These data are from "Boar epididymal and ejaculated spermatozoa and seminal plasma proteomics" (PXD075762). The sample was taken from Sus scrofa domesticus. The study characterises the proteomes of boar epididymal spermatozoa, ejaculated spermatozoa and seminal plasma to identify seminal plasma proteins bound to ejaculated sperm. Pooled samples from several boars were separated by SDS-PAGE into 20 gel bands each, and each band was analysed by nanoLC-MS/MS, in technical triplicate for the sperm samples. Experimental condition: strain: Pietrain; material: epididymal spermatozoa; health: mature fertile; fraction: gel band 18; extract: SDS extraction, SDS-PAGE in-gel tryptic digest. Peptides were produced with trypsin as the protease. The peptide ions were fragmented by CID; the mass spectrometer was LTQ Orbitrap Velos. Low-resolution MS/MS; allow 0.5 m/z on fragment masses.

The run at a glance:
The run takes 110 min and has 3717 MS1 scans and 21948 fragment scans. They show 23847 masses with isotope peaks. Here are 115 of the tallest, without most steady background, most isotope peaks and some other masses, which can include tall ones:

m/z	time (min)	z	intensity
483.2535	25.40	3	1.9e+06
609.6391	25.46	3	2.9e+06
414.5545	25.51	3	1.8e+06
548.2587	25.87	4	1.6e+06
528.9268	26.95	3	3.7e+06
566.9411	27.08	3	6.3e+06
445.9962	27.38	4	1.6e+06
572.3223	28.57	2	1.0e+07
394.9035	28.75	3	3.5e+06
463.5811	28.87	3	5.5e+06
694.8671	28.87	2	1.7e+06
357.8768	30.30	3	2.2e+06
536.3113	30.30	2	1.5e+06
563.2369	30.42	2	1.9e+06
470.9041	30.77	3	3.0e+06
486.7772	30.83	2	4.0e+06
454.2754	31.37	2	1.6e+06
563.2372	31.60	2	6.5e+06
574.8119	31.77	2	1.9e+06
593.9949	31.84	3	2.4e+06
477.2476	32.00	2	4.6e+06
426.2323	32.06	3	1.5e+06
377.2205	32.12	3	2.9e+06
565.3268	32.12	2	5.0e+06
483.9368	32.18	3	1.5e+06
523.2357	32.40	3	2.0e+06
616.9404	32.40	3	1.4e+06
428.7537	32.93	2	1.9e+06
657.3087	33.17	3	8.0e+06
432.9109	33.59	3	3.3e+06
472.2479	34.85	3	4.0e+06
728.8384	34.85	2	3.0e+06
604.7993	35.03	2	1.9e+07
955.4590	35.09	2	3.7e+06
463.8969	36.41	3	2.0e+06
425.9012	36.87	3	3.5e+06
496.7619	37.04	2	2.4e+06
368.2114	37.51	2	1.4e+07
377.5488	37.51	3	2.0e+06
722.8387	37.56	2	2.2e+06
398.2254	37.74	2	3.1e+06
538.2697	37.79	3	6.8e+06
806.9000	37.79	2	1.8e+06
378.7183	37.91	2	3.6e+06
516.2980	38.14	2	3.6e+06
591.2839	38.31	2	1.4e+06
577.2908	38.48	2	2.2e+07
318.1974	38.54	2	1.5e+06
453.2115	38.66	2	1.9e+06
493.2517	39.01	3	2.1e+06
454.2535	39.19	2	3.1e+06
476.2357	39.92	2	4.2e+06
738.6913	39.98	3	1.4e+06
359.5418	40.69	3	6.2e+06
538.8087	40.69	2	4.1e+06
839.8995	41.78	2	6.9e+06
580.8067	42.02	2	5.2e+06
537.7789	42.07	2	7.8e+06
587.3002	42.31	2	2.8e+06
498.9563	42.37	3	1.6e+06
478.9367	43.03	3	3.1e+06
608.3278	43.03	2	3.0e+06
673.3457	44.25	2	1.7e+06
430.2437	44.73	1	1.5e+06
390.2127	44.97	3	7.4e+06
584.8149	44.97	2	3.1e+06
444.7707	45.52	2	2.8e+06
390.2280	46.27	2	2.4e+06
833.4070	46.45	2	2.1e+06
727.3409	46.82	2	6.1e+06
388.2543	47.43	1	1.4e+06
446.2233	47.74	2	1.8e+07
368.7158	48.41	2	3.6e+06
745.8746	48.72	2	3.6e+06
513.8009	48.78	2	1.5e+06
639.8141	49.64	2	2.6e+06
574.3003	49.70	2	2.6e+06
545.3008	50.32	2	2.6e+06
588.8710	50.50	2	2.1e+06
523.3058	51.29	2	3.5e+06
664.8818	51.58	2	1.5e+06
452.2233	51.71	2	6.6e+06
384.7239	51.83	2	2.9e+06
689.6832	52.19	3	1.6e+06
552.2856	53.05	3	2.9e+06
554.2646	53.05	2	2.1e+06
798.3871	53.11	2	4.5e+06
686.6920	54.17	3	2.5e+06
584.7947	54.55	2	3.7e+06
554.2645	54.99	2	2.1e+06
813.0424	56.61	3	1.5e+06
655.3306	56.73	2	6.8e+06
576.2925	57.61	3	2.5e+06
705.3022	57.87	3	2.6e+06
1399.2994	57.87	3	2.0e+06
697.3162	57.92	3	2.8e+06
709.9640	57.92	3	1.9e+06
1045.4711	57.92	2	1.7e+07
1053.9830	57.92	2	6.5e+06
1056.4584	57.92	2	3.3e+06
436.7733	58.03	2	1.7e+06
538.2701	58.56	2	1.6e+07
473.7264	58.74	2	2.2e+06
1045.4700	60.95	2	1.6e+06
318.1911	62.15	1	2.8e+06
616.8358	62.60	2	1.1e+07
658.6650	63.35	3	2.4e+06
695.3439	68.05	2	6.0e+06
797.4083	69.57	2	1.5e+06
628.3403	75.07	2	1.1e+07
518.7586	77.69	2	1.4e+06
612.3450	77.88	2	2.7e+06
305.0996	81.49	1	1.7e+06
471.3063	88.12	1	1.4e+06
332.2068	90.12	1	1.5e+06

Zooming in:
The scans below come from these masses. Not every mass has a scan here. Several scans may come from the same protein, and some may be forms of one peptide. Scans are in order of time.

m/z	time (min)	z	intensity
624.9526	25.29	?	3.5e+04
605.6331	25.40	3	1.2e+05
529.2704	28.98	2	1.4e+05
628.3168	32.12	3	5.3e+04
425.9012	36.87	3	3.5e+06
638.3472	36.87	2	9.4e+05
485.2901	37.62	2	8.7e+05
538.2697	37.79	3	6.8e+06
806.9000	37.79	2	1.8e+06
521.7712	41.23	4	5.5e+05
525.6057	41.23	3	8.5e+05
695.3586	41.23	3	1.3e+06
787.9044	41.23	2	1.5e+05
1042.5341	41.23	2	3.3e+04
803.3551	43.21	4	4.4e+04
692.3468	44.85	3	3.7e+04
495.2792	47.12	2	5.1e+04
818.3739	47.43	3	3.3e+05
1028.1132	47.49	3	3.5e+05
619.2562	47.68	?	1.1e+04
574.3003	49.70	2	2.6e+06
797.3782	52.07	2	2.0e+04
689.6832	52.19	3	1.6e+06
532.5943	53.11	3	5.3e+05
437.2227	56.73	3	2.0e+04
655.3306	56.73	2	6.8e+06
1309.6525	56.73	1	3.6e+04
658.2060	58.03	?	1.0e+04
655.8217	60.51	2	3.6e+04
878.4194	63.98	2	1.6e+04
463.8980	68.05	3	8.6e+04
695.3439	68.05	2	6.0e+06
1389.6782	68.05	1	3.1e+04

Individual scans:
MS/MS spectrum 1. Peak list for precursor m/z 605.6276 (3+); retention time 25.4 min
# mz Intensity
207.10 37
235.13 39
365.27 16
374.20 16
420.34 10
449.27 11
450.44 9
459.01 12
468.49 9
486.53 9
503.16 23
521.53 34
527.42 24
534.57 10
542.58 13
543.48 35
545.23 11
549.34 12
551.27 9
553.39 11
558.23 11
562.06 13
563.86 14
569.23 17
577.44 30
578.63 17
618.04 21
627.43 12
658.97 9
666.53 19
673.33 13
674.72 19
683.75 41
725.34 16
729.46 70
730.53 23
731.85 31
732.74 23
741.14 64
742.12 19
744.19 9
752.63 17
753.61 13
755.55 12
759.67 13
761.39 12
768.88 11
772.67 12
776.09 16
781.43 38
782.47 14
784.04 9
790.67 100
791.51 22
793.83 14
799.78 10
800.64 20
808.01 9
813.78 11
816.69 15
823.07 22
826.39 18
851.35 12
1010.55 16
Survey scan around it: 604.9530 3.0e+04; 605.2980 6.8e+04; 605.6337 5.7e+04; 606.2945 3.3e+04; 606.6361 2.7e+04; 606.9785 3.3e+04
Interpreted peaks:
* 374.20 = y3
* 503.16 = y4
* 729.46 = y6
* 1010.55 = y9
* 627.43 = y11^2+
* 683.75 = y12^2+
* 741.14 = y13^2+
* 790.67 = y14^2+
* 826.39 = y15^2+
* 235.13 = b2
* 449.27 = b4
* 207.10 = a2
* 730.53 = y6 13C
Interpretation: YAVDLN[Deamidated]KGHSPEEAQR, fairly confident
Source protein: Sodium/potassium-transporting ATPase subunit alpha (A0A8D1XMU8)

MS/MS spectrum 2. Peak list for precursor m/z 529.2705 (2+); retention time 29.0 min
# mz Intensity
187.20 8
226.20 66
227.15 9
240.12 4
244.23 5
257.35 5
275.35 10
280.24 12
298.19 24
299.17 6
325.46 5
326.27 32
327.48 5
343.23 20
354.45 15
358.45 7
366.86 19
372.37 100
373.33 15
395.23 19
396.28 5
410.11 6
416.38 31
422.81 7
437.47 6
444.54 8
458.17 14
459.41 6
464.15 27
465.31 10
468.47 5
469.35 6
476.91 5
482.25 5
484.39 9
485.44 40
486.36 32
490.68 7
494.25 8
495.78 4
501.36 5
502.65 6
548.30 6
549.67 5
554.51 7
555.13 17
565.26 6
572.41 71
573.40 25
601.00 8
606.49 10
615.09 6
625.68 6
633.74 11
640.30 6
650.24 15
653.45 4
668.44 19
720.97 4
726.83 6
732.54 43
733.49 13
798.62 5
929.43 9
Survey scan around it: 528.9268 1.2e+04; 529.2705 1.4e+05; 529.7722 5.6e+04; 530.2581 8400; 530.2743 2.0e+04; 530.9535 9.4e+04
Interpreted peaks:
* 275.35 = y2
* 372.37 = y3
* 485.44 = y4
* 572.41 = y5
* 732.54 = y6
* 366.86 = y6^2+
* 416.38 = y7^2+
* 227.15 = b2
* 326.27 = b3
* 257.35 = y2-H2O
* 354.45 = y3-H2O
* 468.47 = y4-NH3
* 554.51 = y5-H2O
* 469.35 = b4-NH3
* 668.44 = b6-H2O
* 298.19 = a3
* 373.33 = y3 13C
* 733.49 = y6 13C
Interpretation: [Gln->pyro-Glu]-QDVC[Carbamidomethyl]SLPKK, confident
Source protein: BPTI/Kunitz inhibitor domain-containing protein (A0A8D0XGH9)

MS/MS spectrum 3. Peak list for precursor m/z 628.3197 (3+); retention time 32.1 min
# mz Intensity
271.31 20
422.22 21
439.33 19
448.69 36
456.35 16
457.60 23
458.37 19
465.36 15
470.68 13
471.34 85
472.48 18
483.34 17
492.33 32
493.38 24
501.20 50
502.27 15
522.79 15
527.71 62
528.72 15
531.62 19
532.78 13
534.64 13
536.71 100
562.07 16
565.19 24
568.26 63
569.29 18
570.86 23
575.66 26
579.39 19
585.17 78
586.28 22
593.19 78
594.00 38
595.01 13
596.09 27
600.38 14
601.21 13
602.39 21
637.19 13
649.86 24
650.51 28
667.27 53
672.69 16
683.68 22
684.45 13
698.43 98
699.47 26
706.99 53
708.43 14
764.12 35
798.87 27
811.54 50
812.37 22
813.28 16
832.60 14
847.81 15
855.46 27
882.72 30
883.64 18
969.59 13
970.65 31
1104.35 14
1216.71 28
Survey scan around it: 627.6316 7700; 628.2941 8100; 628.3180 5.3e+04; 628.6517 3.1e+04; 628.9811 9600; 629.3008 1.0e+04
Interpreted peaks:
* 471.34 = y4
* 698.43 = y6
* 811.54 = y7
* 969.59 = y9
* 565.19 = y10^2+
* 1216.71 = y11
* 271.31 = b2
* 568.26 = b4
* 667.27 = b5
* 501.20 = b8^2+
* 536.71 = b9^2+
* 593.19 = b10^2+
* 706.99 = b12^2+
* 492.33 = b8-H2O^2+
* 527.71 = b9-H2O^2+
* 472.48 = y4 13C
* 569.29 = b4 13C
* 699.47 = y6 13C
Interpretation: NRC[Carbamidomethyl]HVSC[Carbamidomethyl]SALLNPNLK, confident
Source protein: Lysozyme like 4 (LYZL4, A0A8D1GZ77)

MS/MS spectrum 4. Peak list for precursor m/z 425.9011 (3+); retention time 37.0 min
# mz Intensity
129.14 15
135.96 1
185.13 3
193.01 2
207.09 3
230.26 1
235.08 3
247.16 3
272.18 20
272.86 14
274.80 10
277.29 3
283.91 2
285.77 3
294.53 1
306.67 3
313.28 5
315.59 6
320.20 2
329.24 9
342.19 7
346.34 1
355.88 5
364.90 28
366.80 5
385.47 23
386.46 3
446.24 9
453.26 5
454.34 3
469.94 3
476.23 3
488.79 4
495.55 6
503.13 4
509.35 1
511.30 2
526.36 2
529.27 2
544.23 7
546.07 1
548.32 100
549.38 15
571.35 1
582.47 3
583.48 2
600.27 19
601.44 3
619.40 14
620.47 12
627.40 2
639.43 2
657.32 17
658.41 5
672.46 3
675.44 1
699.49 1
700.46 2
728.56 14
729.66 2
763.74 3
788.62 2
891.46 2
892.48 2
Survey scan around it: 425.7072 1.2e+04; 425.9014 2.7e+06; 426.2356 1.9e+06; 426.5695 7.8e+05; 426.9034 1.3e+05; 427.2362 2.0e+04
Interpreted peaks:
* 272.18 = y2
* 548.32 = y4
* 274.80 = y4^2+
* 619.40 = y5
* 366.80 = y6^2+
* 892.48 = y7
* 544.23 = b5
* 272.86 = b5^2+
* 657.32 = b6
* 329.24 = b6^2+
* 364.90 = b7^2+
* 891.46 = b8
* 446.24 = b8^2+
* 549.38 = y4 13C
* 658.41 = b6 13C
Interpretation: KTGPC[Carbamidomethyl]LAYLPR, confident
Source protein: BPTI/Kunitz inhibitor domain-containing protein (A0A8D0XGH9)

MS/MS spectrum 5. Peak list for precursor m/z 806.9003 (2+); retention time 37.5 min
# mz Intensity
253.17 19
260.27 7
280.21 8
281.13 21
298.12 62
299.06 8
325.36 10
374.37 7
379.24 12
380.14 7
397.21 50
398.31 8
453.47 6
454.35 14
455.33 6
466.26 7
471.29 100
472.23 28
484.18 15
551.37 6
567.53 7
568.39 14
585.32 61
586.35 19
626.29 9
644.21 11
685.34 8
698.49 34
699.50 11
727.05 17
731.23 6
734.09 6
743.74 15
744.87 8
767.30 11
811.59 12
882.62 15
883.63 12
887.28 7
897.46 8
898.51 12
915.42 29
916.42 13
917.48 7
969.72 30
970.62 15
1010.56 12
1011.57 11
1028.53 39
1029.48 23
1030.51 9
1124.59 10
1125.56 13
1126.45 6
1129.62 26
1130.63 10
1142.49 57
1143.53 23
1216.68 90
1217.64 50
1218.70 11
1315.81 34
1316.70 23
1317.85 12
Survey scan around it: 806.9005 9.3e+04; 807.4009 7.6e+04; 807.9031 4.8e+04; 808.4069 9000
Relative to scan 3, the neutral mass is about 270.15 Da lighter. Shared peaks include scan 3's y4, y6, y7, y9 and y11. Moved by the same mass: that scan's b4 to 298.12 (b2 here), b5 to 397.21 (b3 here).
Interpreted peaks:
* 260.27 = y2
* 374.37 = y3
* 471.29 = y4
* 585.32 = y5
* 698.49 = y6
* 811.59 = y7
* 882.62 = y8
* 969.72 = y9
* 1129.62 = y10
* 1216.68 = y11
* 1315.81 = y12
* 727.05 = y13^2+
* 298.12 = b2
* 397.21 = b3
* 484.18 = b4
* 644.21 = b5
* 731.23 = b6
* 915.42 = b8
* 1028.53 = b9
* 1142.49 = b10
* 734.09 = b13^2+
* 454.35 = y4-NH3
* 568.39 = y5-NH3
* 280.21 = b2-H2O
* 281.13 = b2-NH3
* 379.24 = b3-H2O
* 466.26 = b4-H2O
* 626.29 = b5-H2O
* 897.46 = b8-H2O
* 1010.56 = b9-H2O
* 1124.59 = b10-H2O
* 1125.56 = b10-NH3
* 398.31 = b3 13C
* 472.23 = y4 13C
* 586.35 = y5 13C
* 699.50 = y6 13C
* 916.42 = b8 13C
* 970.62 = y9 13C
* 1029.48 = b9 13C
* 1126.45 = b10-NH3 13C
* 1130.63 = y10 13C
* 1143.53 = b10 13C
* 1217.64 = y11 13C
* 1316.70 = y12 13C
Interpretation: C[Carbamidomethyl]HVSC[Carbamidomethyl]SALLNPNLK, confident
Source protein: Lysozyme like 4 (LYZL4, A0A8D1GZ77)

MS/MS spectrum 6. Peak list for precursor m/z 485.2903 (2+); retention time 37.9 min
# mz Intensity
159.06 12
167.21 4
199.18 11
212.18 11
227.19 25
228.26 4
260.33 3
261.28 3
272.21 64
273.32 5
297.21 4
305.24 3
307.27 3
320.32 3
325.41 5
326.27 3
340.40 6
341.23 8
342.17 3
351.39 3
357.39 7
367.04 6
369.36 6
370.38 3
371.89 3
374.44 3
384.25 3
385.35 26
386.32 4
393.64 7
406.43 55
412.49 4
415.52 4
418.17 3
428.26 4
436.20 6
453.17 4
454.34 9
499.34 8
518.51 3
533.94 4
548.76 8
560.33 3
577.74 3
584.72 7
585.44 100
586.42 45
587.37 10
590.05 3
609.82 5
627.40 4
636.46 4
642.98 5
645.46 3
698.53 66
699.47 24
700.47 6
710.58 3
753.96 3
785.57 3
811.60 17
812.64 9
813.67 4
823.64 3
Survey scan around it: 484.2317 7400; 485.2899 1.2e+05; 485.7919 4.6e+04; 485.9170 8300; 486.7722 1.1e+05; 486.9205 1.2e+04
Against scan 5, the neutral mass is about 643.22 Da lighter. The peaks in common include that scan's y2, y3, y5, y6 and y7. Shifted by that mass: scan 5's b8 to 272.21 (b3 here), b9 to 385.35 (b4 here), b10 to 499.34 (b5 here).
Interpreted peaks:
* 260.33 = y2
* 374.44 = y3
* 585.44 = y5
* 698.53 = y6
* 811.60 = y7
* 406.43 = y7^2+
* 159.06 = b2
* 272.21 = b3
* 385.35 = b4
* 499.34 = b5
* 710.58 = b7
* 823.64 = b8
* 454.34 = y4-NH3
* 386.32 = b4 13C
* 586.42 = y5 13C
* 699.47 = y6 13C
* 812.64 = y7 13C
Interpretation: SALLNPNLK, confident
Source protein: Lysozyme like 4 (LYZL4, A0A8D1GZ77)

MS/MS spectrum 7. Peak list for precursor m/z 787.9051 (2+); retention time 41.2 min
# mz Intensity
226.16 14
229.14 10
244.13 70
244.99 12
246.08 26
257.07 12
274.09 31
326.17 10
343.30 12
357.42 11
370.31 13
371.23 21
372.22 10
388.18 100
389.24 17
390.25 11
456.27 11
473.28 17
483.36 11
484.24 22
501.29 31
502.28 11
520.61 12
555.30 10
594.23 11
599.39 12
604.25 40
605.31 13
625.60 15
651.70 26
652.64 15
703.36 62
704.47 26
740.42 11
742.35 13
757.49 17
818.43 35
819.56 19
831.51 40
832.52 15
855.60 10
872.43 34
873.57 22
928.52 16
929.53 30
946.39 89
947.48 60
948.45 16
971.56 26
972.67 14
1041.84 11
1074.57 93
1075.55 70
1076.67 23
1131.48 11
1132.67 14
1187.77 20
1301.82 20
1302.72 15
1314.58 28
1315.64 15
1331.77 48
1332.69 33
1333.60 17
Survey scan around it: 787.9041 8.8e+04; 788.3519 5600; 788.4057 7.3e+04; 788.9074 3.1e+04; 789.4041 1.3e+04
Interpreted peaks:
* 244.13 = y2
* 604.25 = y5
* 703.36 = y6
* 818.43 = y7
* 946.39 = y8
* 1074.57 = y9
* 1187.77 = y10
* 1301.82 = y11
* 274.09 = b2
* 388.18 = b3
* 501.29 = b4
* 757.49 = b6
* 872.43 = b7
* 971.56 = b8
* 1131.48 = b9
* 1331.77 = b11
* 226.16 = y2-H2O
* 371.23 = b3-NH3
* 484.24 = b4-NH3
* 740.42 = b6-NH3
* 1314.58 = b11-NH3
* 246.08 = a2
* 473.28 = a4
* 389.24 = b3 13C
* 502.28 = b4 13C
* 605.31 = y5 13C
* 704.47 = y6 13C
* 819.56 = y7 13C
* 873.57 = b7 13C
* 947.48 = y8 13C
* 972.67 = b8 13C
* 1075.55 = y9 13C
* 1302.72 = y11 13C
* 1315.64 = b11-NH3 13C
* 1332.69 = b11 13C
Interpretation: C[Carbamidomethyl]LNIKQDVC[Carbamidomethyl]SLPK, confident
Source protein: BPTI/Kunitz inhibitor domain-containing protein (A0A8D0XGH9)

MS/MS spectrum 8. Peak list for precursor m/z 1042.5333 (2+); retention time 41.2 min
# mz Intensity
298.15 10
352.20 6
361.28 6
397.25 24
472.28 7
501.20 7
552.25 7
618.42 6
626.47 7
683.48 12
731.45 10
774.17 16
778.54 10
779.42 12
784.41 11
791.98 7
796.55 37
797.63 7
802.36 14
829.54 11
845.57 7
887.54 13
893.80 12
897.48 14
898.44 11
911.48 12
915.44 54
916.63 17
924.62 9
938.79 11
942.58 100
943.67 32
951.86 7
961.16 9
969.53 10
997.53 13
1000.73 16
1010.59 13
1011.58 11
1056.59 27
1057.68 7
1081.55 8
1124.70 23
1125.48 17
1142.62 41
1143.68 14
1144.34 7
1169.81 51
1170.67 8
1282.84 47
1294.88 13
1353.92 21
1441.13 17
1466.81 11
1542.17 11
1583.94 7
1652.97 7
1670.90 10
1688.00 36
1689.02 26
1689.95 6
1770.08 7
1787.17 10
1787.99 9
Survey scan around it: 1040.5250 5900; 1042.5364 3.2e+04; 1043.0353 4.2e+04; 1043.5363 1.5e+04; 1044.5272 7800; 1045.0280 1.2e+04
Compared with scan 5, this peptide measures about 471.27 Da heavier. The peaks in common include scan 5's b2, b3, b8 and b10. Shifted by that mass, divided by the ion's charge: scan 5's b13^2+ to 969.53 (b17^2+ here), y3 to 845.57 (y7 here), y4 to 942.58 (y8 here), y5 to 1056.59 (y9 here), y6 to 1169.81 (y10 here).
Interpreted peaks:
* 361.28 = y3
* 618.42 = y5
* 845.57 = y7
* 942.58 = y8
* 1056.59 = y9
* 1169.81 = y10
* 1282.84 = y11
* 1353.92 = y12
* 1688.00 = y15
* 1787.17 = y16
* 298.15 = b2
* 397.25 = b3
* 802.36 = b7
* 915.44 = b8
* 1142.62 = b10
* 1466.81 = b13
* 969.53 = b17^2+
* 472.28 = y4-H2O
* 924.62 = y8-H2O
* 1583.94 = y14-NH3
* 791.98 = y14-H2O^2+
* 1670.90 = y15-NH3
* 1770.08 = y16-NH3
* 626.47 = b5-H2O
* 784.41 = b7-H2O
* 897.48 = b8-H2O
* 1010.59 = b9-H2O
* 887.54 = a8
* 731.45 = y6 or b6
* 916.63 = b8 13C
* 943.67 = y8 13C
* 1057.68 = y9 13C
* 1143.68 = b10 13C
* 1170.67 = y10 13C
* 1689.02 = y15 13C
* 1787.99 = y16 13C
Interpretation: C[Carbamidomethyl]HVSC[Carbamidomethyl]SALLNPNLKETIK, confident
Source protein: Lysozyme like 4 (LYZL4, A0A8D1GZ77)

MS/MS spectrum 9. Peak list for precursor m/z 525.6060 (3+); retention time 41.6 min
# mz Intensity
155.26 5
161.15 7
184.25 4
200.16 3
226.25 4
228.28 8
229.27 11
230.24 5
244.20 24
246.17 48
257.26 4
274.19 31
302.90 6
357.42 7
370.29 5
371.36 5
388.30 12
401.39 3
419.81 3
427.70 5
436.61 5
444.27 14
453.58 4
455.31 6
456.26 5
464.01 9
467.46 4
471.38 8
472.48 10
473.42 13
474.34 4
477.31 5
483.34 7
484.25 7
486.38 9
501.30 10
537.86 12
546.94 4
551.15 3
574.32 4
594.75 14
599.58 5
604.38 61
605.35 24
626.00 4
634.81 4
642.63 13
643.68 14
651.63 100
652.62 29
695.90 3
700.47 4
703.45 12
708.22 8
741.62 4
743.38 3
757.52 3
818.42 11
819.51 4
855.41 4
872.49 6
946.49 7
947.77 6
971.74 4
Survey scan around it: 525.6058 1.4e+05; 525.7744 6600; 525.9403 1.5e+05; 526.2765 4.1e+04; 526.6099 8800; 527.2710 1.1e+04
The same neutral mass as scan 7, in a different charge state and at about the same time. Shared peaks include that scan's b4, b6, b7, y2, y5, y6, y7 and y8.
Interpreted peaks:
* 244.20 = y2
* 357.42 = y3
* 444.27 = y4
* 604.38 = y5
* 703.45 = y6
* 818.42 = y7
* 946.49 = y8
* 537.86 = y9^2+
* 594.75 = y10^2+
* 651.63 = y11^2+
* 708.22 = y12^2+
* 472.48 = y12^3+
* 274.19 = b2
* 388.30 = b3
* 501.30 = b4
* 757.52 = b6
* 872.49 = b7
* 486.38 = b8^2+
* 226.25 = y2-H2O
* 642.63 = y11-H2O^2+
* 483.34 = b4-H2O
* 484.25 = b4-NH3
* 855.41 = b7-NH3
* 246.17 = a2
* 605.35 = y5 13C
* 819.51 = y7 13C
Interpretation: C[Carbamidomethyl]LNIKQDVC[Carbamidomethyl]SLPK, confident
Source protein: BPTI/Kunitz inhibitor domain-containing protein (A0A8D0XGH9)

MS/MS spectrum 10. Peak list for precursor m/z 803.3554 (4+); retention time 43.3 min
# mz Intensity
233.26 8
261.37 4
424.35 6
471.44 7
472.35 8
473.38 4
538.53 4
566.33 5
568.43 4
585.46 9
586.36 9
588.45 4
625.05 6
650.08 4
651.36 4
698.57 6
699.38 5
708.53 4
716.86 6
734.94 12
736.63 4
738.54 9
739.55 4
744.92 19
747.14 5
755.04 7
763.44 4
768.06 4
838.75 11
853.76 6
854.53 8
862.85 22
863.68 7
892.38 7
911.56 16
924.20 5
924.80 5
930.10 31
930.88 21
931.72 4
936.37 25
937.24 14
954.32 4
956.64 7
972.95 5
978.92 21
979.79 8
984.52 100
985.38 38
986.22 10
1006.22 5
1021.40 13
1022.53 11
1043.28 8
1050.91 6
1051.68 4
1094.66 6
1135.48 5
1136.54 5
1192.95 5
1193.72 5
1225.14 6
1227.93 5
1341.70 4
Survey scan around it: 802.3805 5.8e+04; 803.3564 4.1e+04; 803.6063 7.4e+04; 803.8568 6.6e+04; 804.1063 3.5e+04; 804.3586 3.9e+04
Interpreted peaks:
* 651.36 = y5
* 862.85 = y14^2+
* 936.37 = y15^2+
* 1192.95 = y20^2+
* 838.75 = y21^3+
* 930.10 = y24^3+
* 424.35 = b3
* 972.95 = b17^2+
* 734.94 = b13-H2O^2+
* 233.26 = a2
* 984.52 = y25^3+ or y16-H2O^2+
Interpretation: FIYGGC[Carbamidomethyl]QGNNNNFQSENVC[Carbamidomethyl]KDIC[Carbamidomethyl]SQ[Deamidated]KK, doubtful or FIYGGC[Carbamidomethyl]QGNNNNFQ[Deamidated]SENVC[Carbamidomethyl]KDIC[Carbamidomethyl]SQKK, doubtful or FIYGGC[Carbamidomethyl]QGNNNNFQSEN[Deamidated]VC[Carbamidomethyl]KDIC[Carbamidomethyl]SQKK, doubtful
The site of the modification is ambiguous.
Source protein: BPTI/Kunitz inhibitor domain-containing protein (A0A8D0XGH9), if the peptide is right

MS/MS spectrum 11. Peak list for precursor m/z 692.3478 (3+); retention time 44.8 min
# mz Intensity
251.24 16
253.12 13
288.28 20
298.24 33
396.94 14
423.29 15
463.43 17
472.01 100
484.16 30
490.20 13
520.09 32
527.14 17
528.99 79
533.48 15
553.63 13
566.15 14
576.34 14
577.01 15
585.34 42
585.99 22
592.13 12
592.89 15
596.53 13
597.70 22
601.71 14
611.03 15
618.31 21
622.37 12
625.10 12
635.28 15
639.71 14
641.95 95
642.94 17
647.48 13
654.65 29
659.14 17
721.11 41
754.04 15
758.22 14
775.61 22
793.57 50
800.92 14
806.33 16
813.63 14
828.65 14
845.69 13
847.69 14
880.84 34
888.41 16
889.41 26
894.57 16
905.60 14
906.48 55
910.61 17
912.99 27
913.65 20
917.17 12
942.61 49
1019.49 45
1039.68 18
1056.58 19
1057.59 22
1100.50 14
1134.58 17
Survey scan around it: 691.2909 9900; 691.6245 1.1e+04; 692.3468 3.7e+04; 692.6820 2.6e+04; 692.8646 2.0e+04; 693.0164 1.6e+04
Relative to scan 8, this peptide measures about 9.03 Da lighter. Shared peaks include scan 8's b2, y5, y7, y8 and y9. Shifted by that mass: scan 8's b8 to 906.48.
Interpreted peaks:
* 490.20 = y4
* 618.31 = y5
* 845.69 = y7
* 942.61 = y8
* 472.01 = y8^2+
* 1056.58 = y9
* 528.99 = y9^2+
* 585.34 = y10^2+
* 641.95 = y11^2+
* 721.11 = y13^2+
* 298.24 = b2
* 484.16 = b4
* 635.28 = b5
* 906.48 = b8
* 1019.49 = b9
* 793.57 = b14^2+
* 888.41 = b8-H2O
Interpretation: C[Carbamidomethyl]HVSC[Trioxidation]SALLNPNLKETIK, fairly confident
Source protein: Lysozyme like 4 (LYZL4, A0A8D1GZ77)

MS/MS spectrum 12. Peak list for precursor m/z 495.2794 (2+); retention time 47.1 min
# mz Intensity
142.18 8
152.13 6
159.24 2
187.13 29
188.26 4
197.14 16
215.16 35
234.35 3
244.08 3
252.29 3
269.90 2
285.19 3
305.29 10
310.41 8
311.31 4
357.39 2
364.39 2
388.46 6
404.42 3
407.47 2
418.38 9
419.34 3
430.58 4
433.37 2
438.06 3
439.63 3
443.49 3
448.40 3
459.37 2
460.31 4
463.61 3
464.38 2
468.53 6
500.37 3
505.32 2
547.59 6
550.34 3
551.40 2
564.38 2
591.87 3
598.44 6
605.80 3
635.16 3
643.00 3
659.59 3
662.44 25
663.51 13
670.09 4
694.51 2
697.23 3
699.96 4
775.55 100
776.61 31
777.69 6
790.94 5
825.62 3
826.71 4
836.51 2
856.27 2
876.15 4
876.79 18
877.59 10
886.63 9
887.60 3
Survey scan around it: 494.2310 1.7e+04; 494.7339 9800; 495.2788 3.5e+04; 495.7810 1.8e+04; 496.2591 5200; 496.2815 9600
Interpreted peaks:
* 305.29 = y3
* 418.38 = y4
* 662.44 = y6
* 775.55 = y7
* 215.16 = b2
* 443.49 = b4
* 197.14 = b2-H2O
* 310.41 = b3-H2O
* 825.62 = b8-H2O
* 187.13 = a2
* 419.34 = y4 13C
* 663.51 = y6 13C
* 776.61 = y7 13C
Interpretation: LTLDELSAK, confident
Source protein: Sodium/potassium-transporting ATPase subunit alpha (A0A8D1XMU8)

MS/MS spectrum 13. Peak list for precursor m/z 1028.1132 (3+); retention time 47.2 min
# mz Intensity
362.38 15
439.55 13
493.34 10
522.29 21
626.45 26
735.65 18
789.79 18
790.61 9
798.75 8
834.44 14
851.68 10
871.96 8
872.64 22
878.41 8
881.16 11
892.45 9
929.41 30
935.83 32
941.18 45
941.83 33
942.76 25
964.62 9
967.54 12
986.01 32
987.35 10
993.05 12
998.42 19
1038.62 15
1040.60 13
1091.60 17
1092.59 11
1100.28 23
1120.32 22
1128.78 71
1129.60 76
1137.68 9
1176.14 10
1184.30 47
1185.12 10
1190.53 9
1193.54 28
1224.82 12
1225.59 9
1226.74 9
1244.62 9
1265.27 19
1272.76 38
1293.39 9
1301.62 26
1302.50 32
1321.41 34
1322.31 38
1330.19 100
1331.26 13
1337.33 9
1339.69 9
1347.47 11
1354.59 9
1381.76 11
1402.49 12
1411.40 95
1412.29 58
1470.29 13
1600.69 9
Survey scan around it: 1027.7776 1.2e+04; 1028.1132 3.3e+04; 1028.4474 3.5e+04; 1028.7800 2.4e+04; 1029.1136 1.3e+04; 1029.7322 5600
Interpreted peaks:
* 362.38 = y3
* 522.29 = y4
* 878.41 = y7
* 1038.62 = y8
* 1137.68 = y9
* 1381.76 = y11
* 872.64 = y14^2+
* 929.41 = y15^2+
* 1100.28 = y18^2+
* 1128.78 = y19^2+
* 1301.62 = y22^2+
* 1330.19 = y23^2+
* 1411.40 = y24^2+
* 941.83 = y24^3+
* 1339.69 = b12
* 851.68 = b15^2+
* 1224.82 = b21^2+
* 1091.60 = y18-H2O^2+
* 964.62 = b17-H2O^2+
* 798.75 = y13^2+ or b14-H2O^2+
Interpretation: FIYGGC[Carbamidomethyl]QGNNNNFQSEN[Deamidated]VC[Carbamidomethyl]KDIC[Carbamidomethyl]SQK, doubtful or FIYGGC[Carbamidomethyl]QGNNNNFQ[Deamidated]SENVC[Carbamidomethyl]KDIC[Carbamidomethyl]SQK, doubtful or FIYGGC[Carbamidomethyl]QGN[Deamidated]NNNFQSENVC[Carbamidomethyl]KDIC[Carbamidomethyl]SQK, doubtful or FIYGGC[Carbamidomethyl]QGNNNN[Deamidated]FQSENVC[Carbamidomethyl]KDIC[Carbamidomethyl]SQK, doubtful
The site of the modification is ambiguous.
Source protein: BPTI/Kunitz inhibitor domain-containing protein (A0A8D0XGH9), if the peptide is right

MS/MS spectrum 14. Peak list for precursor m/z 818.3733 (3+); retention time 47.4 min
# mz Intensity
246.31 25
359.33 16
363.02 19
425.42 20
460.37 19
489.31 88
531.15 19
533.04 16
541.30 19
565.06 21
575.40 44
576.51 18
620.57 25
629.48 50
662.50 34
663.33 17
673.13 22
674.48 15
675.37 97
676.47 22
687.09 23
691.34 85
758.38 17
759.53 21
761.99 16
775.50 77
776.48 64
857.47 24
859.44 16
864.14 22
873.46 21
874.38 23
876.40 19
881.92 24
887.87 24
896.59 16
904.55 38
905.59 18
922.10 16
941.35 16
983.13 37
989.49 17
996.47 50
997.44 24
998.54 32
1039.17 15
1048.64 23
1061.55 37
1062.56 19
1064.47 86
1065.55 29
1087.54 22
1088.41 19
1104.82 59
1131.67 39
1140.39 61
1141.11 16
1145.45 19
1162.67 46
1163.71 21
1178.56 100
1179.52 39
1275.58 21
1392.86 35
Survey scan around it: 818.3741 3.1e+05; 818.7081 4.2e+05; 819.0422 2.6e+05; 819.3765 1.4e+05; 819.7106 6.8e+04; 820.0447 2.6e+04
Interpreted peaks:
* 246.31 = y2
* 359.33 = y3
* 460.37 = y4
* 575.40 = y5
* 662.50 = y6
* 776.48 = y7
* 904.55 = y8
* 1064.47 = y9
* 533.04 = y9^2+
* 1178.56 = y10
* 1392.86 = y12
* 881.92 = y15^2+
* 983.13 = y16^2+
* 489.31 = b5
* 691.34 = b6
* 1061.55 = b9
* 1162.67 = b10
* 1275.58 = b11
* 775.50 = b13^2+
* 896.59 = b15^2+
* 1104.82 = b19^2+
* 1140.39 = b20^2+
* 758.38 = y7-H2O
* 759.53 = y7-NH3
* 857.47 = b8-H2O
* 629.48 = b11-H2O^2+
* 1039.17 = b18-H2O^2+
* 576.51 = y5 13C
* 663.33 = y6 13C
* 905.59 = y8 13C
* 1062.56 = b9 13C
* 1065.55 = y9 13C
* 1163.71 = b10 13C
* 1179.52 = y10 13C
Interpretation: RGM[Oxidation]GAW[Oxidation]PSWTLNC[Carbamidomethyl]QNSDTLAR, tentative or RGM[Oxidation]GAWPSW[Oxidation]TLNC[Carbamidomethyl]QNSDTLAR, doubtful
The site of the modification is ambiguous.
Source protein: Lysozyme like 4 (LYZL4, A0A8D1GZ77), if the peptide is right

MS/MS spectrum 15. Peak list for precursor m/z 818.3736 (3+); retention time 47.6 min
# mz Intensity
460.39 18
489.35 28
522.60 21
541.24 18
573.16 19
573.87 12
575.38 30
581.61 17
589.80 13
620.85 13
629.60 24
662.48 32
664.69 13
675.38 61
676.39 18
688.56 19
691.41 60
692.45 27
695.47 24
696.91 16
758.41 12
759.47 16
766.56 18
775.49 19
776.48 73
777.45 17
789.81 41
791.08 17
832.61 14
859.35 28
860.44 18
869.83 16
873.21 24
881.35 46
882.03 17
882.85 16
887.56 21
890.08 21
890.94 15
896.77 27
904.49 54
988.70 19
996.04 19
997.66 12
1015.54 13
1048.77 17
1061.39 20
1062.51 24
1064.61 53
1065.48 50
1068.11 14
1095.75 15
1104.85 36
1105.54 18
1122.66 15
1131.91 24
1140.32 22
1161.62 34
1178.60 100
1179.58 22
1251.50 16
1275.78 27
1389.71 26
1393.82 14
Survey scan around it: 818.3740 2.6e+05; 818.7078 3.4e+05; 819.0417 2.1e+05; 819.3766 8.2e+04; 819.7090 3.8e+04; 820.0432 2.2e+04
Interpreted peaks:
* 460.39 = y4
* 575.38 = y5
* 662.48 = y6
* 776.48 = y7
* 904.49 = y8
* 1064.61 = y9
* 1178.60 = y10
* 589.80 = y10^2+
* 696.91 = y12^2+
* 789.81 = y13^2+
* 882.03 = y15^2+
* 489.35 = b5
* 691.41 = b6
* 1275.78 = b11
* 1389.71 = b12
* 695.47 = b12^2+
* 775.49 = b13^2+
* 896.77 = b15^2+
* 997.66 = b17^2+
* 1104.85 = b19^2+
* 759.47 = y7-NH3
* 766.56 = b13-H2O^2+
* 988.70 = b17-H2O^2+
* 1095.75 = b19-H2O^2+
* 887.56 = y8-NH3 or b15-H2O^2+
* 1140.32 = b20^2+ or y20-H2O^2+
* 692.45 = b6 13C
* 777.45 = y7 13C
* 1179.58 = y10 13C
Interpretation: RGM[Oxidation]GAW[Oxidation]PSWTLNC[Carbamidomethyl]QNSDTLAR, doubtful or RGM[Oxidation]GAWPSW[Oxidation]TLNC[Carbamidomethyl]QNSDTLAR, doubtful or RGM[Oxidation]GAWP[Oxidation]SWTLNC[Carbamidomethyl]QNSDTLAR, doubtful
The site of the modification is ambiguous.
Source protein: Lysozyme like 4 (LYZL4, A0A8D1GZ77), if the peptide is right

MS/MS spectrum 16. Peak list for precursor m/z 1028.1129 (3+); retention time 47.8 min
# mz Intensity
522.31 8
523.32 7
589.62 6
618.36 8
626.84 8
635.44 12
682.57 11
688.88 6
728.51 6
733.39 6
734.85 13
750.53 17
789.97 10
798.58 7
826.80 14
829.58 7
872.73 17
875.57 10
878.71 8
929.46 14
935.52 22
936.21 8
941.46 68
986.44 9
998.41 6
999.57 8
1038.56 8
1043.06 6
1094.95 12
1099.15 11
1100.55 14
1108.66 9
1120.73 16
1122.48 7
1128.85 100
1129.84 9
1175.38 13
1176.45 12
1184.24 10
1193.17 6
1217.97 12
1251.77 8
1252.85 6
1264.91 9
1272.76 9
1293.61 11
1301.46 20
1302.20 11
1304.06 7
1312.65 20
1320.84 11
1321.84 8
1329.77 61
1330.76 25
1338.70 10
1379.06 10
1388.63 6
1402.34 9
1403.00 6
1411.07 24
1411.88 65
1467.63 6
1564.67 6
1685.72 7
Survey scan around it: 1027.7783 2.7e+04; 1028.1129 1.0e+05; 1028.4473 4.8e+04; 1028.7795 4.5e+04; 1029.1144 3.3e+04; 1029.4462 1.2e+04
Interpreted peaks:
* 522.31 = y4
* 635.44 = y5
* 750.53 = y6
* 878.71 = y7
* 1038.56 = y8
* 626.84 = y10^2+
* 872.73 = y14^2+
* 929.46 = y15^2+
* 986.44 = y16^2+
* 1100.55 = y18^2+
* 1128.85 = y19^2+
* 1193.17 = y20^2+
* 1329.77 = y23^2+
* 1411.88 = y24^2+
* 941.46 = y24^3+
* 618.36 = y5-NH3
* 733.39 = y6-NH3
* 1184.24 = y20-H2O^2+
* 789.97 = y13-H2O^2+ or y20-H2O^3+
Interpretation: FIYGGC[Carbamidomethyl]QGNNNNFQSEN[Deamidated]VC[Carbamidomethyl]KDIC[Carbamidomethyl]SQK, tentative or FIYGGC[Carbamidomethyl]QGNNNNFQ[Deamidated]SENVC[Carbamidomethyl]KDIC[Carbamidomethyl]SQK, doubtful or FIYGGC[Carbamidomethyl]QGNNNN[Deamidated]FQSENVC[Carbamidomethyl]KDIC[Carbamidomethyl]SQK, doubtful
The site of the modification is ambiguous.
Source protein: BPTI/Kunitz inhibitor domain-containing protein (A0A8D0XGH9), if the peptide is right

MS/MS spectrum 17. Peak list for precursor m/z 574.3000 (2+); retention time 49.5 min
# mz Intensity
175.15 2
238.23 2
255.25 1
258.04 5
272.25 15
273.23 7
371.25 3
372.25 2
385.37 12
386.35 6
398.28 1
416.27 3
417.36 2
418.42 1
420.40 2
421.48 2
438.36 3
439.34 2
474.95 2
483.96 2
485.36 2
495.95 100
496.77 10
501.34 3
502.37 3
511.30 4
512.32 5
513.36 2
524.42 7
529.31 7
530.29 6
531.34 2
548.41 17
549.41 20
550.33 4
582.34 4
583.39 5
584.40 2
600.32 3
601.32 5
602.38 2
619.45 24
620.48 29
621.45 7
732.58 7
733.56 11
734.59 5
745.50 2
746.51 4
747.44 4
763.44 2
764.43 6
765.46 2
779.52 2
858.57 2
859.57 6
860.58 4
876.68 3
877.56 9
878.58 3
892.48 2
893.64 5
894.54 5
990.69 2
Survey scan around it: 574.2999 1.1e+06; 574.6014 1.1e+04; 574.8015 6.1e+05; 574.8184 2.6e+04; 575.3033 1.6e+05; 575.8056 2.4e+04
Compared with scan 4, the neutral mass is about 128.10 Da lighter. The peaks in common include scan 4's y2, y4 and y5. Moved by the same mass: scan 4's b5 to 416.27 (b4 here), b6 to 529.31 (b5 here), b8 to 763.44 (b7 here).
Interpreted peaks:
* 175.15 = y1
* 272.25 = y2
* 385.37 = y3
* 548.41 = y4
* 619.45 = y5
* 732.58 = y6
* 416.27 = b4
* 529.31 = b5
* 600.32 = b6
* 763.44 = b7
* 238.23 = b3-H2O
* 398.28 = b4-H2O
* 511.30 = b5-H2O
* 582.34 = b6-H2O
* 745.50 = b7-H2O
* 858.57 = b8-H2O
* 501.34 = a5
Interpretation: TGPC[Carbamidomethyl]LAYLPR, confident
Source protein: BPTI/Kunitz inhibitor domain-containing protein (A0A8D0XGH9)

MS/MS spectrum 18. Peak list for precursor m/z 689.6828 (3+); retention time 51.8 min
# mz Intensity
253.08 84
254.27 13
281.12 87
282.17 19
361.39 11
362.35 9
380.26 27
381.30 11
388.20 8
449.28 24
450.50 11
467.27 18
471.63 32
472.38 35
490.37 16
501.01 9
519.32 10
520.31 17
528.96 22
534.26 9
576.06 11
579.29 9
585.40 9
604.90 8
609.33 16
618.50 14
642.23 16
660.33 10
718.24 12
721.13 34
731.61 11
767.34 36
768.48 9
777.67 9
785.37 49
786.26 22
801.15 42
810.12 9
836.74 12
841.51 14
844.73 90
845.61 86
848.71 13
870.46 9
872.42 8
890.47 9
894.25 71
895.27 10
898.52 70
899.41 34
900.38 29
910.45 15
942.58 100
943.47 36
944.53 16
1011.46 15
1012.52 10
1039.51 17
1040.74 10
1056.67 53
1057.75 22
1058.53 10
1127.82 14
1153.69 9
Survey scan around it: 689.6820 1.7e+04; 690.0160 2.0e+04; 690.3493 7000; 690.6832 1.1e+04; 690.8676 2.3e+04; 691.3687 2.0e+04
Against scan 8, the neutral mass is about 17.03 Da lighter. Shared peaks include scan 8's y3, y5, y7, y8 and y9. Shifted by that mass: scan 8's b2 to 281.12, b3 to 380.26, b7 to 785.37, b8 to 898.52.
Interpreted peaks:
* 361.39 = y3
* 490.37 = y4
* 618.50 = y5
* 731.61 = y6
* 845.61 = y7
* 942.58 = y8
* 1056.67 = y9
* 528.96 = y9^2+
* 585.40 = y10^2+
* 721.13 = y13^2+
* 801.15 = y14^2+
* 844.73 = y15^2+
* 894.25 = y16^2+
* 281.12 = b2
* 380.26 = b3
* 467.27 = b4
* 785.37 = b7
* 898.52 = b8
* 1011.46 = b9
* 449.28 = b4-H2O
* 609.33 = b5-H2O
* 767.34 = b7-H2O
* 253.08 = a2
* 870.46 = a8
* 642.23 = y11^2+ or y17^3+
* 768.48 = b7-H2O 13C
* 786.26 = b7 13C
* 899.41 = b8 13C
* 943.47 = y8 13C
* 1012.52 = b9 13C
* 1057.75 = y9 13C
Interpretation: C[Pyro-carbamidomethyl]HVSC[Carbamidomethyl]SALLNPNLKETIK, leaning
Source protein: Lysozyme like 4 (LYZL4, A0A8D1GZ77), if the peptide is right

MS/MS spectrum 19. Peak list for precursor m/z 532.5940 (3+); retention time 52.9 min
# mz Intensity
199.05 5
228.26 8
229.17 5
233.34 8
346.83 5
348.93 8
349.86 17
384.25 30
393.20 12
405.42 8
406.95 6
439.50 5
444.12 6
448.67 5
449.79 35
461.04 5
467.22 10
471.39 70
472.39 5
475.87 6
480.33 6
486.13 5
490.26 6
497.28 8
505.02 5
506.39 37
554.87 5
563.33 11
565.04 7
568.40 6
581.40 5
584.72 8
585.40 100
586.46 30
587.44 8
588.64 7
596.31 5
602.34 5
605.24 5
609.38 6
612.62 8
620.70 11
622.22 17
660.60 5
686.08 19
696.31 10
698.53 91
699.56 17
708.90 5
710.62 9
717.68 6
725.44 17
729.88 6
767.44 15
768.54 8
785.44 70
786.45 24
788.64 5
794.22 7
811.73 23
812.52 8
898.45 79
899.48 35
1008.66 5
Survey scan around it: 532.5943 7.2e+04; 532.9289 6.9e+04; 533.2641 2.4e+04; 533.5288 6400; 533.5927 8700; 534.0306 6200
Interpreted peaks:
* 471.39 = y4
* 585.40 = y5
* 698.53 = y6
* 349.86 = y6^2+
* 811.73 = y7
* 467.22 = b4
* 785.44 = b7
* 393.20 = b7^2+
* 898.45 = b8
* 449.79 = b8^2+
* 506.39 = b9^2+
* 563.33 = b10^2+
* 725.44 = b13^2+
* 568.40 = y5-NH3
* 696.31 = b6-H2O
* 767.44 = b7-H2O
* 384.25 = b7-H2O^2+
* 472.39 = y4 13C
* 586.46 = y5 13C
* 699.56 = y6 13C
* 768.54 = b7-H2O 13C
* 786.45 = b7 13C
* 899.48 = b8 13C
Interpretation: C[Pyro-carbamidomethyl]HVSC[Carbamidomethyl]SALLNPNLK, doubtful
Source protein: Lysozyme like 4 (LYZL4, A0A8D1GZ77), if the peptide is right

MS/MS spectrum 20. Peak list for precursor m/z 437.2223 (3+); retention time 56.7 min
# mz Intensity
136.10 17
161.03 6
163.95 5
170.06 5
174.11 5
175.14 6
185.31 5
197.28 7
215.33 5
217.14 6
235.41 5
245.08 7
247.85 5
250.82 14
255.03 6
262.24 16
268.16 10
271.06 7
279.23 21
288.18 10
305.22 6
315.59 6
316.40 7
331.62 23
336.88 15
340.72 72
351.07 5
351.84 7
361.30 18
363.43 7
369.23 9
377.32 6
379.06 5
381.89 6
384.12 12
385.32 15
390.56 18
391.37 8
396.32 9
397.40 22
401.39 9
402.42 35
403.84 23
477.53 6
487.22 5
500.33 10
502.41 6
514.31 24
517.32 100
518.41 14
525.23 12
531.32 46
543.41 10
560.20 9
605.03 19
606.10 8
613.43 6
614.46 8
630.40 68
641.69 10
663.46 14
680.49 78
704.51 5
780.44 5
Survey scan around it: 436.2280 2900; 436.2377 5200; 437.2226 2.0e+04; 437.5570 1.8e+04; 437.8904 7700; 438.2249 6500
Interpreted peaks:
* 175.14 = y1
* 288.18 = y2
* 402.42 = y3
* 517.32 = y4
* 680.49 = y5
* 340.72 = y5^2+
* 390.56 = y6^2+
* 525.23 = y9^2+
* 262.24 = b2
* 531.32 = b5
* 630.40 = b6
* 397.40 = b7^2+
* 385.32 = y3-NH3
* 500.33 = y4-NH3
* 613.43 = b6-NH3
* 136.10 = Y immonium
* 518.41 = y4 13C
Interpretation: FNPTAVYDNLR, confident
Source protein: Lysozyme like 4 (LYZL4, A0A8D1GZ77)

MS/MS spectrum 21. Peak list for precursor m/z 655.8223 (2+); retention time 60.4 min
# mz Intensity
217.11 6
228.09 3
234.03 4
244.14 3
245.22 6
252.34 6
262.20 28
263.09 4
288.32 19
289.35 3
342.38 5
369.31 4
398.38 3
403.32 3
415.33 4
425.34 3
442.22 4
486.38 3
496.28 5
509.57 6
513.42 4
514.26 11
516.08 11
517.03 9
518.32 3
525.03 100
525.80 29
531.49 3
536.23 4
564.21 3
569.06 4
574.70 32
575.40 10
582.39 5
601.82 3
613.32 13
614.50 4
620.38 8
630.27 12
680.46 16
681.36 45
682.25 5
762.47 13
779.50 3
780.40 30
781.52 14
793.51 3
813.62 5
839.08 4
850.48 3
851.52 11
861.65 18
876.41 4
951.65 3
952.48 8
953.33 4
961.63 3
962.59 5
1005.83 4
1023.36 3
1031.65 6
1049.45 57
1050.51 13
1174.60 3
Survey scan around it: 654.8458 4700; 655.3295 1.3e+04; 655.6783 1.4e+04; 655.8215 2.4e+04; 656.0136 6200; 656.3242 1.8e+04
Relative to scan 20, the neutral mass is about 0.98 Da heavier. The peaks in common include that scan's b2, b6, y2 and y9^2+.
Interpreted peaks:
* 288.32 = y2
* 403.32 = y3
* 518.32 = y4
* 681.36 = y5
* 780.40 = y6
* 851.52 = y7
* 952.48 = y8
* 1049.45 = y9
* 525.03 = y9^2+
* 582.39 = y10^2+
* 262.20 = b2
* 630.27 = b6
* 793.51 = b7
* 1023.36 = b9
* 762.47 = y6-H2O
* 1031.65 = y9-H2O
* 244.14 = b2-H2O
* 245.22 = b2-NH3
* 442.22 = b4-H2O
* 514.26 = b5-NH3
* 613.32 = b6-NH3
* 234.03 = a2
* 614.50 = b6-NH3 13C
* 682.25 = y5 13C
* 781.52 = y6 13C
* 953.33 = y8 13C
* 1050.51 = y9 13C
Interpretation: FNPTAVYDN[Deamidated]LR, confident
Source protein: Lysozyme like 4 (LYZL4, A0A8D1GZ77)

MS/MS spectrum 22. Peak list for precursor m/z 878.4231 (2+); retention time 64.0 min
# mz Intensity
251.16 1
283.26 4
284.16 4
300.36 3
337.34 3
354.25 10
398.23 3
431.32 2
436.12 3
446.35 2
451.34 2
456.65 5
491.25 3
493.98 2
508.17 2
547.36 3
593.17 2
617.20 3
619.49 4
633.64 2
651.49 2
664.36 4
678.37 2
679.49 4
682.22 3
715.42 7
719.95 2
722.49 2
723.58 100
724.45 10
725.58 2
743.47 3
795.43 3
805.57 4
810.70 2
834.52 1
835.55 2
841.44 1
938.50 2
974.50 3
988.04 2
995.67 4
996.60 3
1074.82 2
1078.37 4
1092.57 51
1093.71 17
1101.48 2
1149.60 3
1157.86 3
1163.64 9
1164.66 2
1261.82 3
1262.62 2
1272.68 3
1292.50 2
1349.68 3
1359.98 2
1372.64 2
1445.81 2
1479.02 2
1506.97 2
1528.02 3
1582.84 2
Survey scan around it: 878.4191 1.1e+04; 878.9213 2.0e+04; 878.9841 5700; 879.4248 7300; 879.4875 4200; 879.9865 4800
Interpreted peaks:
* 795.43 = y7
* 995.67 = y9
* 1092.57 = y10
* 1163.64 = y11
* 1445.81 = y14
* 723.58 = y14^2+
* 664.36 = b6
* 491.25 = y4-NH3
* 743.47 = b7-H2O
* 283.26 = a2
* 996.60 = y9 13C
* 1093.71 = y10 13C
* 1164.66 = y11 13C
Interpretation: FYPGQAPSLAESFADR, fairly confident
Source protein: Mitochondrial chaperone BCS1 (BCS1L, A0A287AKM3)

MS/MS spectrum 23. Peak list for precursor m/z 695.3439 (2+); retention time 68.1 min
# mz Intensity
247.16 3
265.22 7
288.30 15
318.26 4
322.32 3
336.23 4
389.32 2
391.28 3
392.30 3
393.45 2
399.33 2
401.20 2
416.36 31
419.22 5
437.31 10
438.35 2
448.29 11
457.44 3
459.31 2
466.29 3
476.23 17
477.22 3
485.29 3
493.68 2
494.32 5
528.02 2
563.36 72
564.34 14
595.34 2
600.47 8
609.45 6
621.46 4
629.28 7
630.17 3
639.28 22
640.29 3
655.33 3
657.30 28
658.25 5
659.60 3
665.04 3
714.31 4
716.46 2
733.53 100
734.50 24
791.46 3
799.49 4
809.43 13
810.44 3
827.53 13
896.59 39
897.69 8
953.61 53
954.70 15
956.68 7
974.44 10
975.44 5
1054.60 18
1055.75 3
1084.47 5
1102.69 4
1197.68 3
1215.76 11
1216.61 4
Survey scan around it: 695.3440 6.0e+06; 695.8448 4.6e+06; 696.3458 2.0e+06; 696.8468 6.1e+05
Interpreted peaks:
* 288.30 = y2
* 416.36 = y3
* 563.36 = y4
* 733.53 = y6
* 896.59 = y7
* 953.61 = y8
* 1054.60 = y9
* 528.02 = y9^2+
* 609.45 = y10^2+
* 336.23 = b3
* 437.31 = b4
* 494.32 = b5
* 657.30 = b6
* 714.31 = b7
* 827.53 = b8
* 974.44 = b9
* 1102.69 = b10
* 1215.76 = b11
* 399.33 = y3-NH3
* 716.46 = y6-NH3
* 600.47 = y10-H2O^2+
* 318.26 = b3-H2O
* 419.22 = b4-H2O
* 476.23 = b5-H2O
* 639.28 = b6-H2O
* 809.43 = b8-H2O
* 1084.47 = b10-H2O
* 1197.68 = b11-H2O
* 466.29 = a5
* 799.49 = a8
* 438.35 = b4 13C
* 477.22 = b5-H2O 13C
* 564.34 = y4 13C
* 640.29 = b6-H2O 13C
* 658.25 = b6 13C
* 734.50 = y6 13C
* 810.44 = b8-H2O 13C
* 897.69 = y7 13C
* 954.70 = y8 13C
* 975.44 = b9 13C
* 1055.75 = y9 13C
* 1216.61 = b11 13C
Interpretation: GDYTGYGLFQIR, confident
Source protein: Lysozyme like 4 (LYZL4, A0A8D1GZ77)

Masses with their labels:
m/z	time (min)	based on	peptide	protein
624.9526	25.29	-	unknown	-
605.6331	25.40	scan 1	YAVDLN[Deamidated]KGHSPEEAQR	Sodium/potassium-transporting ATPase subunit alpha (A0A8D1XMU8)
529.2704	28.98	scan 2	[Gln->pyro-Glu]-QDVC[Carbamidomethyl]SLPKK	BPTI/Kunitz inhibitor domain-containing protein (A0A8D0XGH9)
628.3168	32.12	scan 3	NRC[Carbamidomethyl]HVSC[Carbamidomethyl]SALLNPNLK	LYZL4
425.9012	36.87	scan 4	KTGPC[Carbamidomethyl]LAYLPR	BPTI/Kunitz inhibitor domain-containing protein (A0A8D0XGH9)
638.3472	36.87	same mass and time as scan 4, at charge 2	KTGPC[Carbamidomethyl]LAYLPR	BPTI/Kunitz inhibitor domain-containing protein (A0A8D0XGH9)
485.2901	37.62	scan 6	SALLNPNLK	LYZL4
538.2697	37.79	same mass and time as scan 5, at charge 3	C[Carbamidomethyl]HVSC[Carbamidomethyl]SALLNPNLK	LYZL4
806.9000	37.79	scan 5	C[Carbamidomethyl]HVSC[Carbamidomethyl]SALLNPNLK	LYZL4
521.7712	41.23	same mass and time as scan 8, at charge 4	C[Carbamidomethyl]HVSC[Carbamidomethyl]SALLNPNLKETIK	LYZL4
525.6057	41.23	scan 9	C[Carbamidomethyl]LNIKQDVC[Carbamidomethyl]SLPK	BPTI/Kunitz inhibitor domain-containing protein (A0A8D0XGH9)
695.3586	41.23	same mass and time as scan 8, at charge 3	C[Carbamidomethyl]HVSC[Carbamidomethyl]SALLNPNLKETIK	LYZL4
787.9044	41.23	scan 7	C[Carbamidomethyl]LNIKQDVC[Carbamidomethyl]SLPK	BPTI/Kunitz inhibitor domain-containing protein (A0A8D0XGH9)
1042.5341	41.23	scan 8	C[Carbamidomethyl]HVSC[Carbamidomethyl]SALLNPNLKETIK	LYZL4
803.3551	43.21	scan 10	FIYGGC[Carbamidomethyl]QGNNNNFQSENVC[Carbamidomethyl]KDIC[Carbamidomethyl]SQ[Deamidated]KK (only a guess)	BPTI/Kunitz inhibitor domain-containing protein (A0A8D0XGH9), if the peptide is right
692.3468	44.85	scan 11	C[Carbamidomethyl]HVSC[Trioxidation]SALLNPNLKETIK	LYZL4
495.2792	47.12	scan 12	LTLDELSAK	Sodium/potassium-transporting ATPase subunit alpha (A0A8D1XMU8)
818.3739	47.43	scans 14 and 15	RGM[Oxidation]GAW[Oxidation]PSWTLNC[Carbamidomethyl]QNSDTLAR (uncertain)	LYZL4, if the peptide is right
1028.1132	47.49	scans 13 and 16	FIYGGC[Carbamidomethyl]QGNNNNFQSEN[Deamidated]VC[Carbamidomethyl]KDIC[Carbamidomethyl]SQK (uncertain)	BPTI/Kunitz inhibitor domain-containing protein (A0A8D0XGH9), if the peptide is right
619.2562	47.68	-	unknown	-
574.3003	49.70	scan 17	TGPC[Carbamidomethyl]LAYLPR	BPTI/Kunitz inhibitor domain-containing protein (A0A8D0XGH9)
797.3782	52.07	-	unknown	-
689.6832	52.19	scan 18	C[Pyro-carbamidomethyl]HVSC[Carbamidomethyl]SALLNPNLKETIK (uncertain)	LYZL4, if the peptide is right
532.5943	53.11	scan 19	C[Pyro-carbamidomethyl]HVSC[Carbamidomethyl]SALLNPNLK (only a guess)	LYZL4, if the peptide is right
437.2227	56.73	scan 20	FNPTAVYDNLR	LYZL4
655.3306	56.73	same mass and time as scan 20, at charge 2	FNPTAVYDNLR	LYZL4
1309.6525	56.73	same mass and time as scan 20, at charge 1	FNPTAVYDNLR	LYZL4
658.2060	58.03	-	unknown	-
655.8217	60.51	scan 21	FNPTAVYDN[Deamidated]LR	LYZL4
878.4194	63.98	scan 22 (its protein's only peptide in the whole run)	FYPGQAPSLAESFADR	BCS1L (rests on one peptide)
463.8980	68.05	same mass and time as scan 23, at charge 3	GDYTGYGLFQIR	LYZL4
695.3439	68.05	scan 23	GDYTGYGLFQIR	LYZL4
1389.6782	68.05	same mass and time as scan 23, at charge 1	GDYTGYGLFQIR	LYZL4

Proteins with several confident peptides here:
- Scans 1 and 12: 2 peptides of Sodium/potassium-transporting ATPase subunit alpha (A0A8D1XMU8). These scans cover residues 55-79 of its 1030 residues.
- Scans 2, 4, 7, 9 and 17: 4 peptides of BPTI/Kunitz inhibitor domain-containing protein (A0A8D0XGH9). These scans cover residues 107-130 of its 175 residues. Scans 10, 13 and 16 may belong here too.
- Scans 3, 5, 6, 8, 11, 20, 21 and 23: 6 peptides of Lysozyme like 4 (LYZL4, A0A8D1GZ77). These scans cover residues 57-79 and 89-108 of its 145 residues. Scans 14, 15, 18 and 19 may belong here too.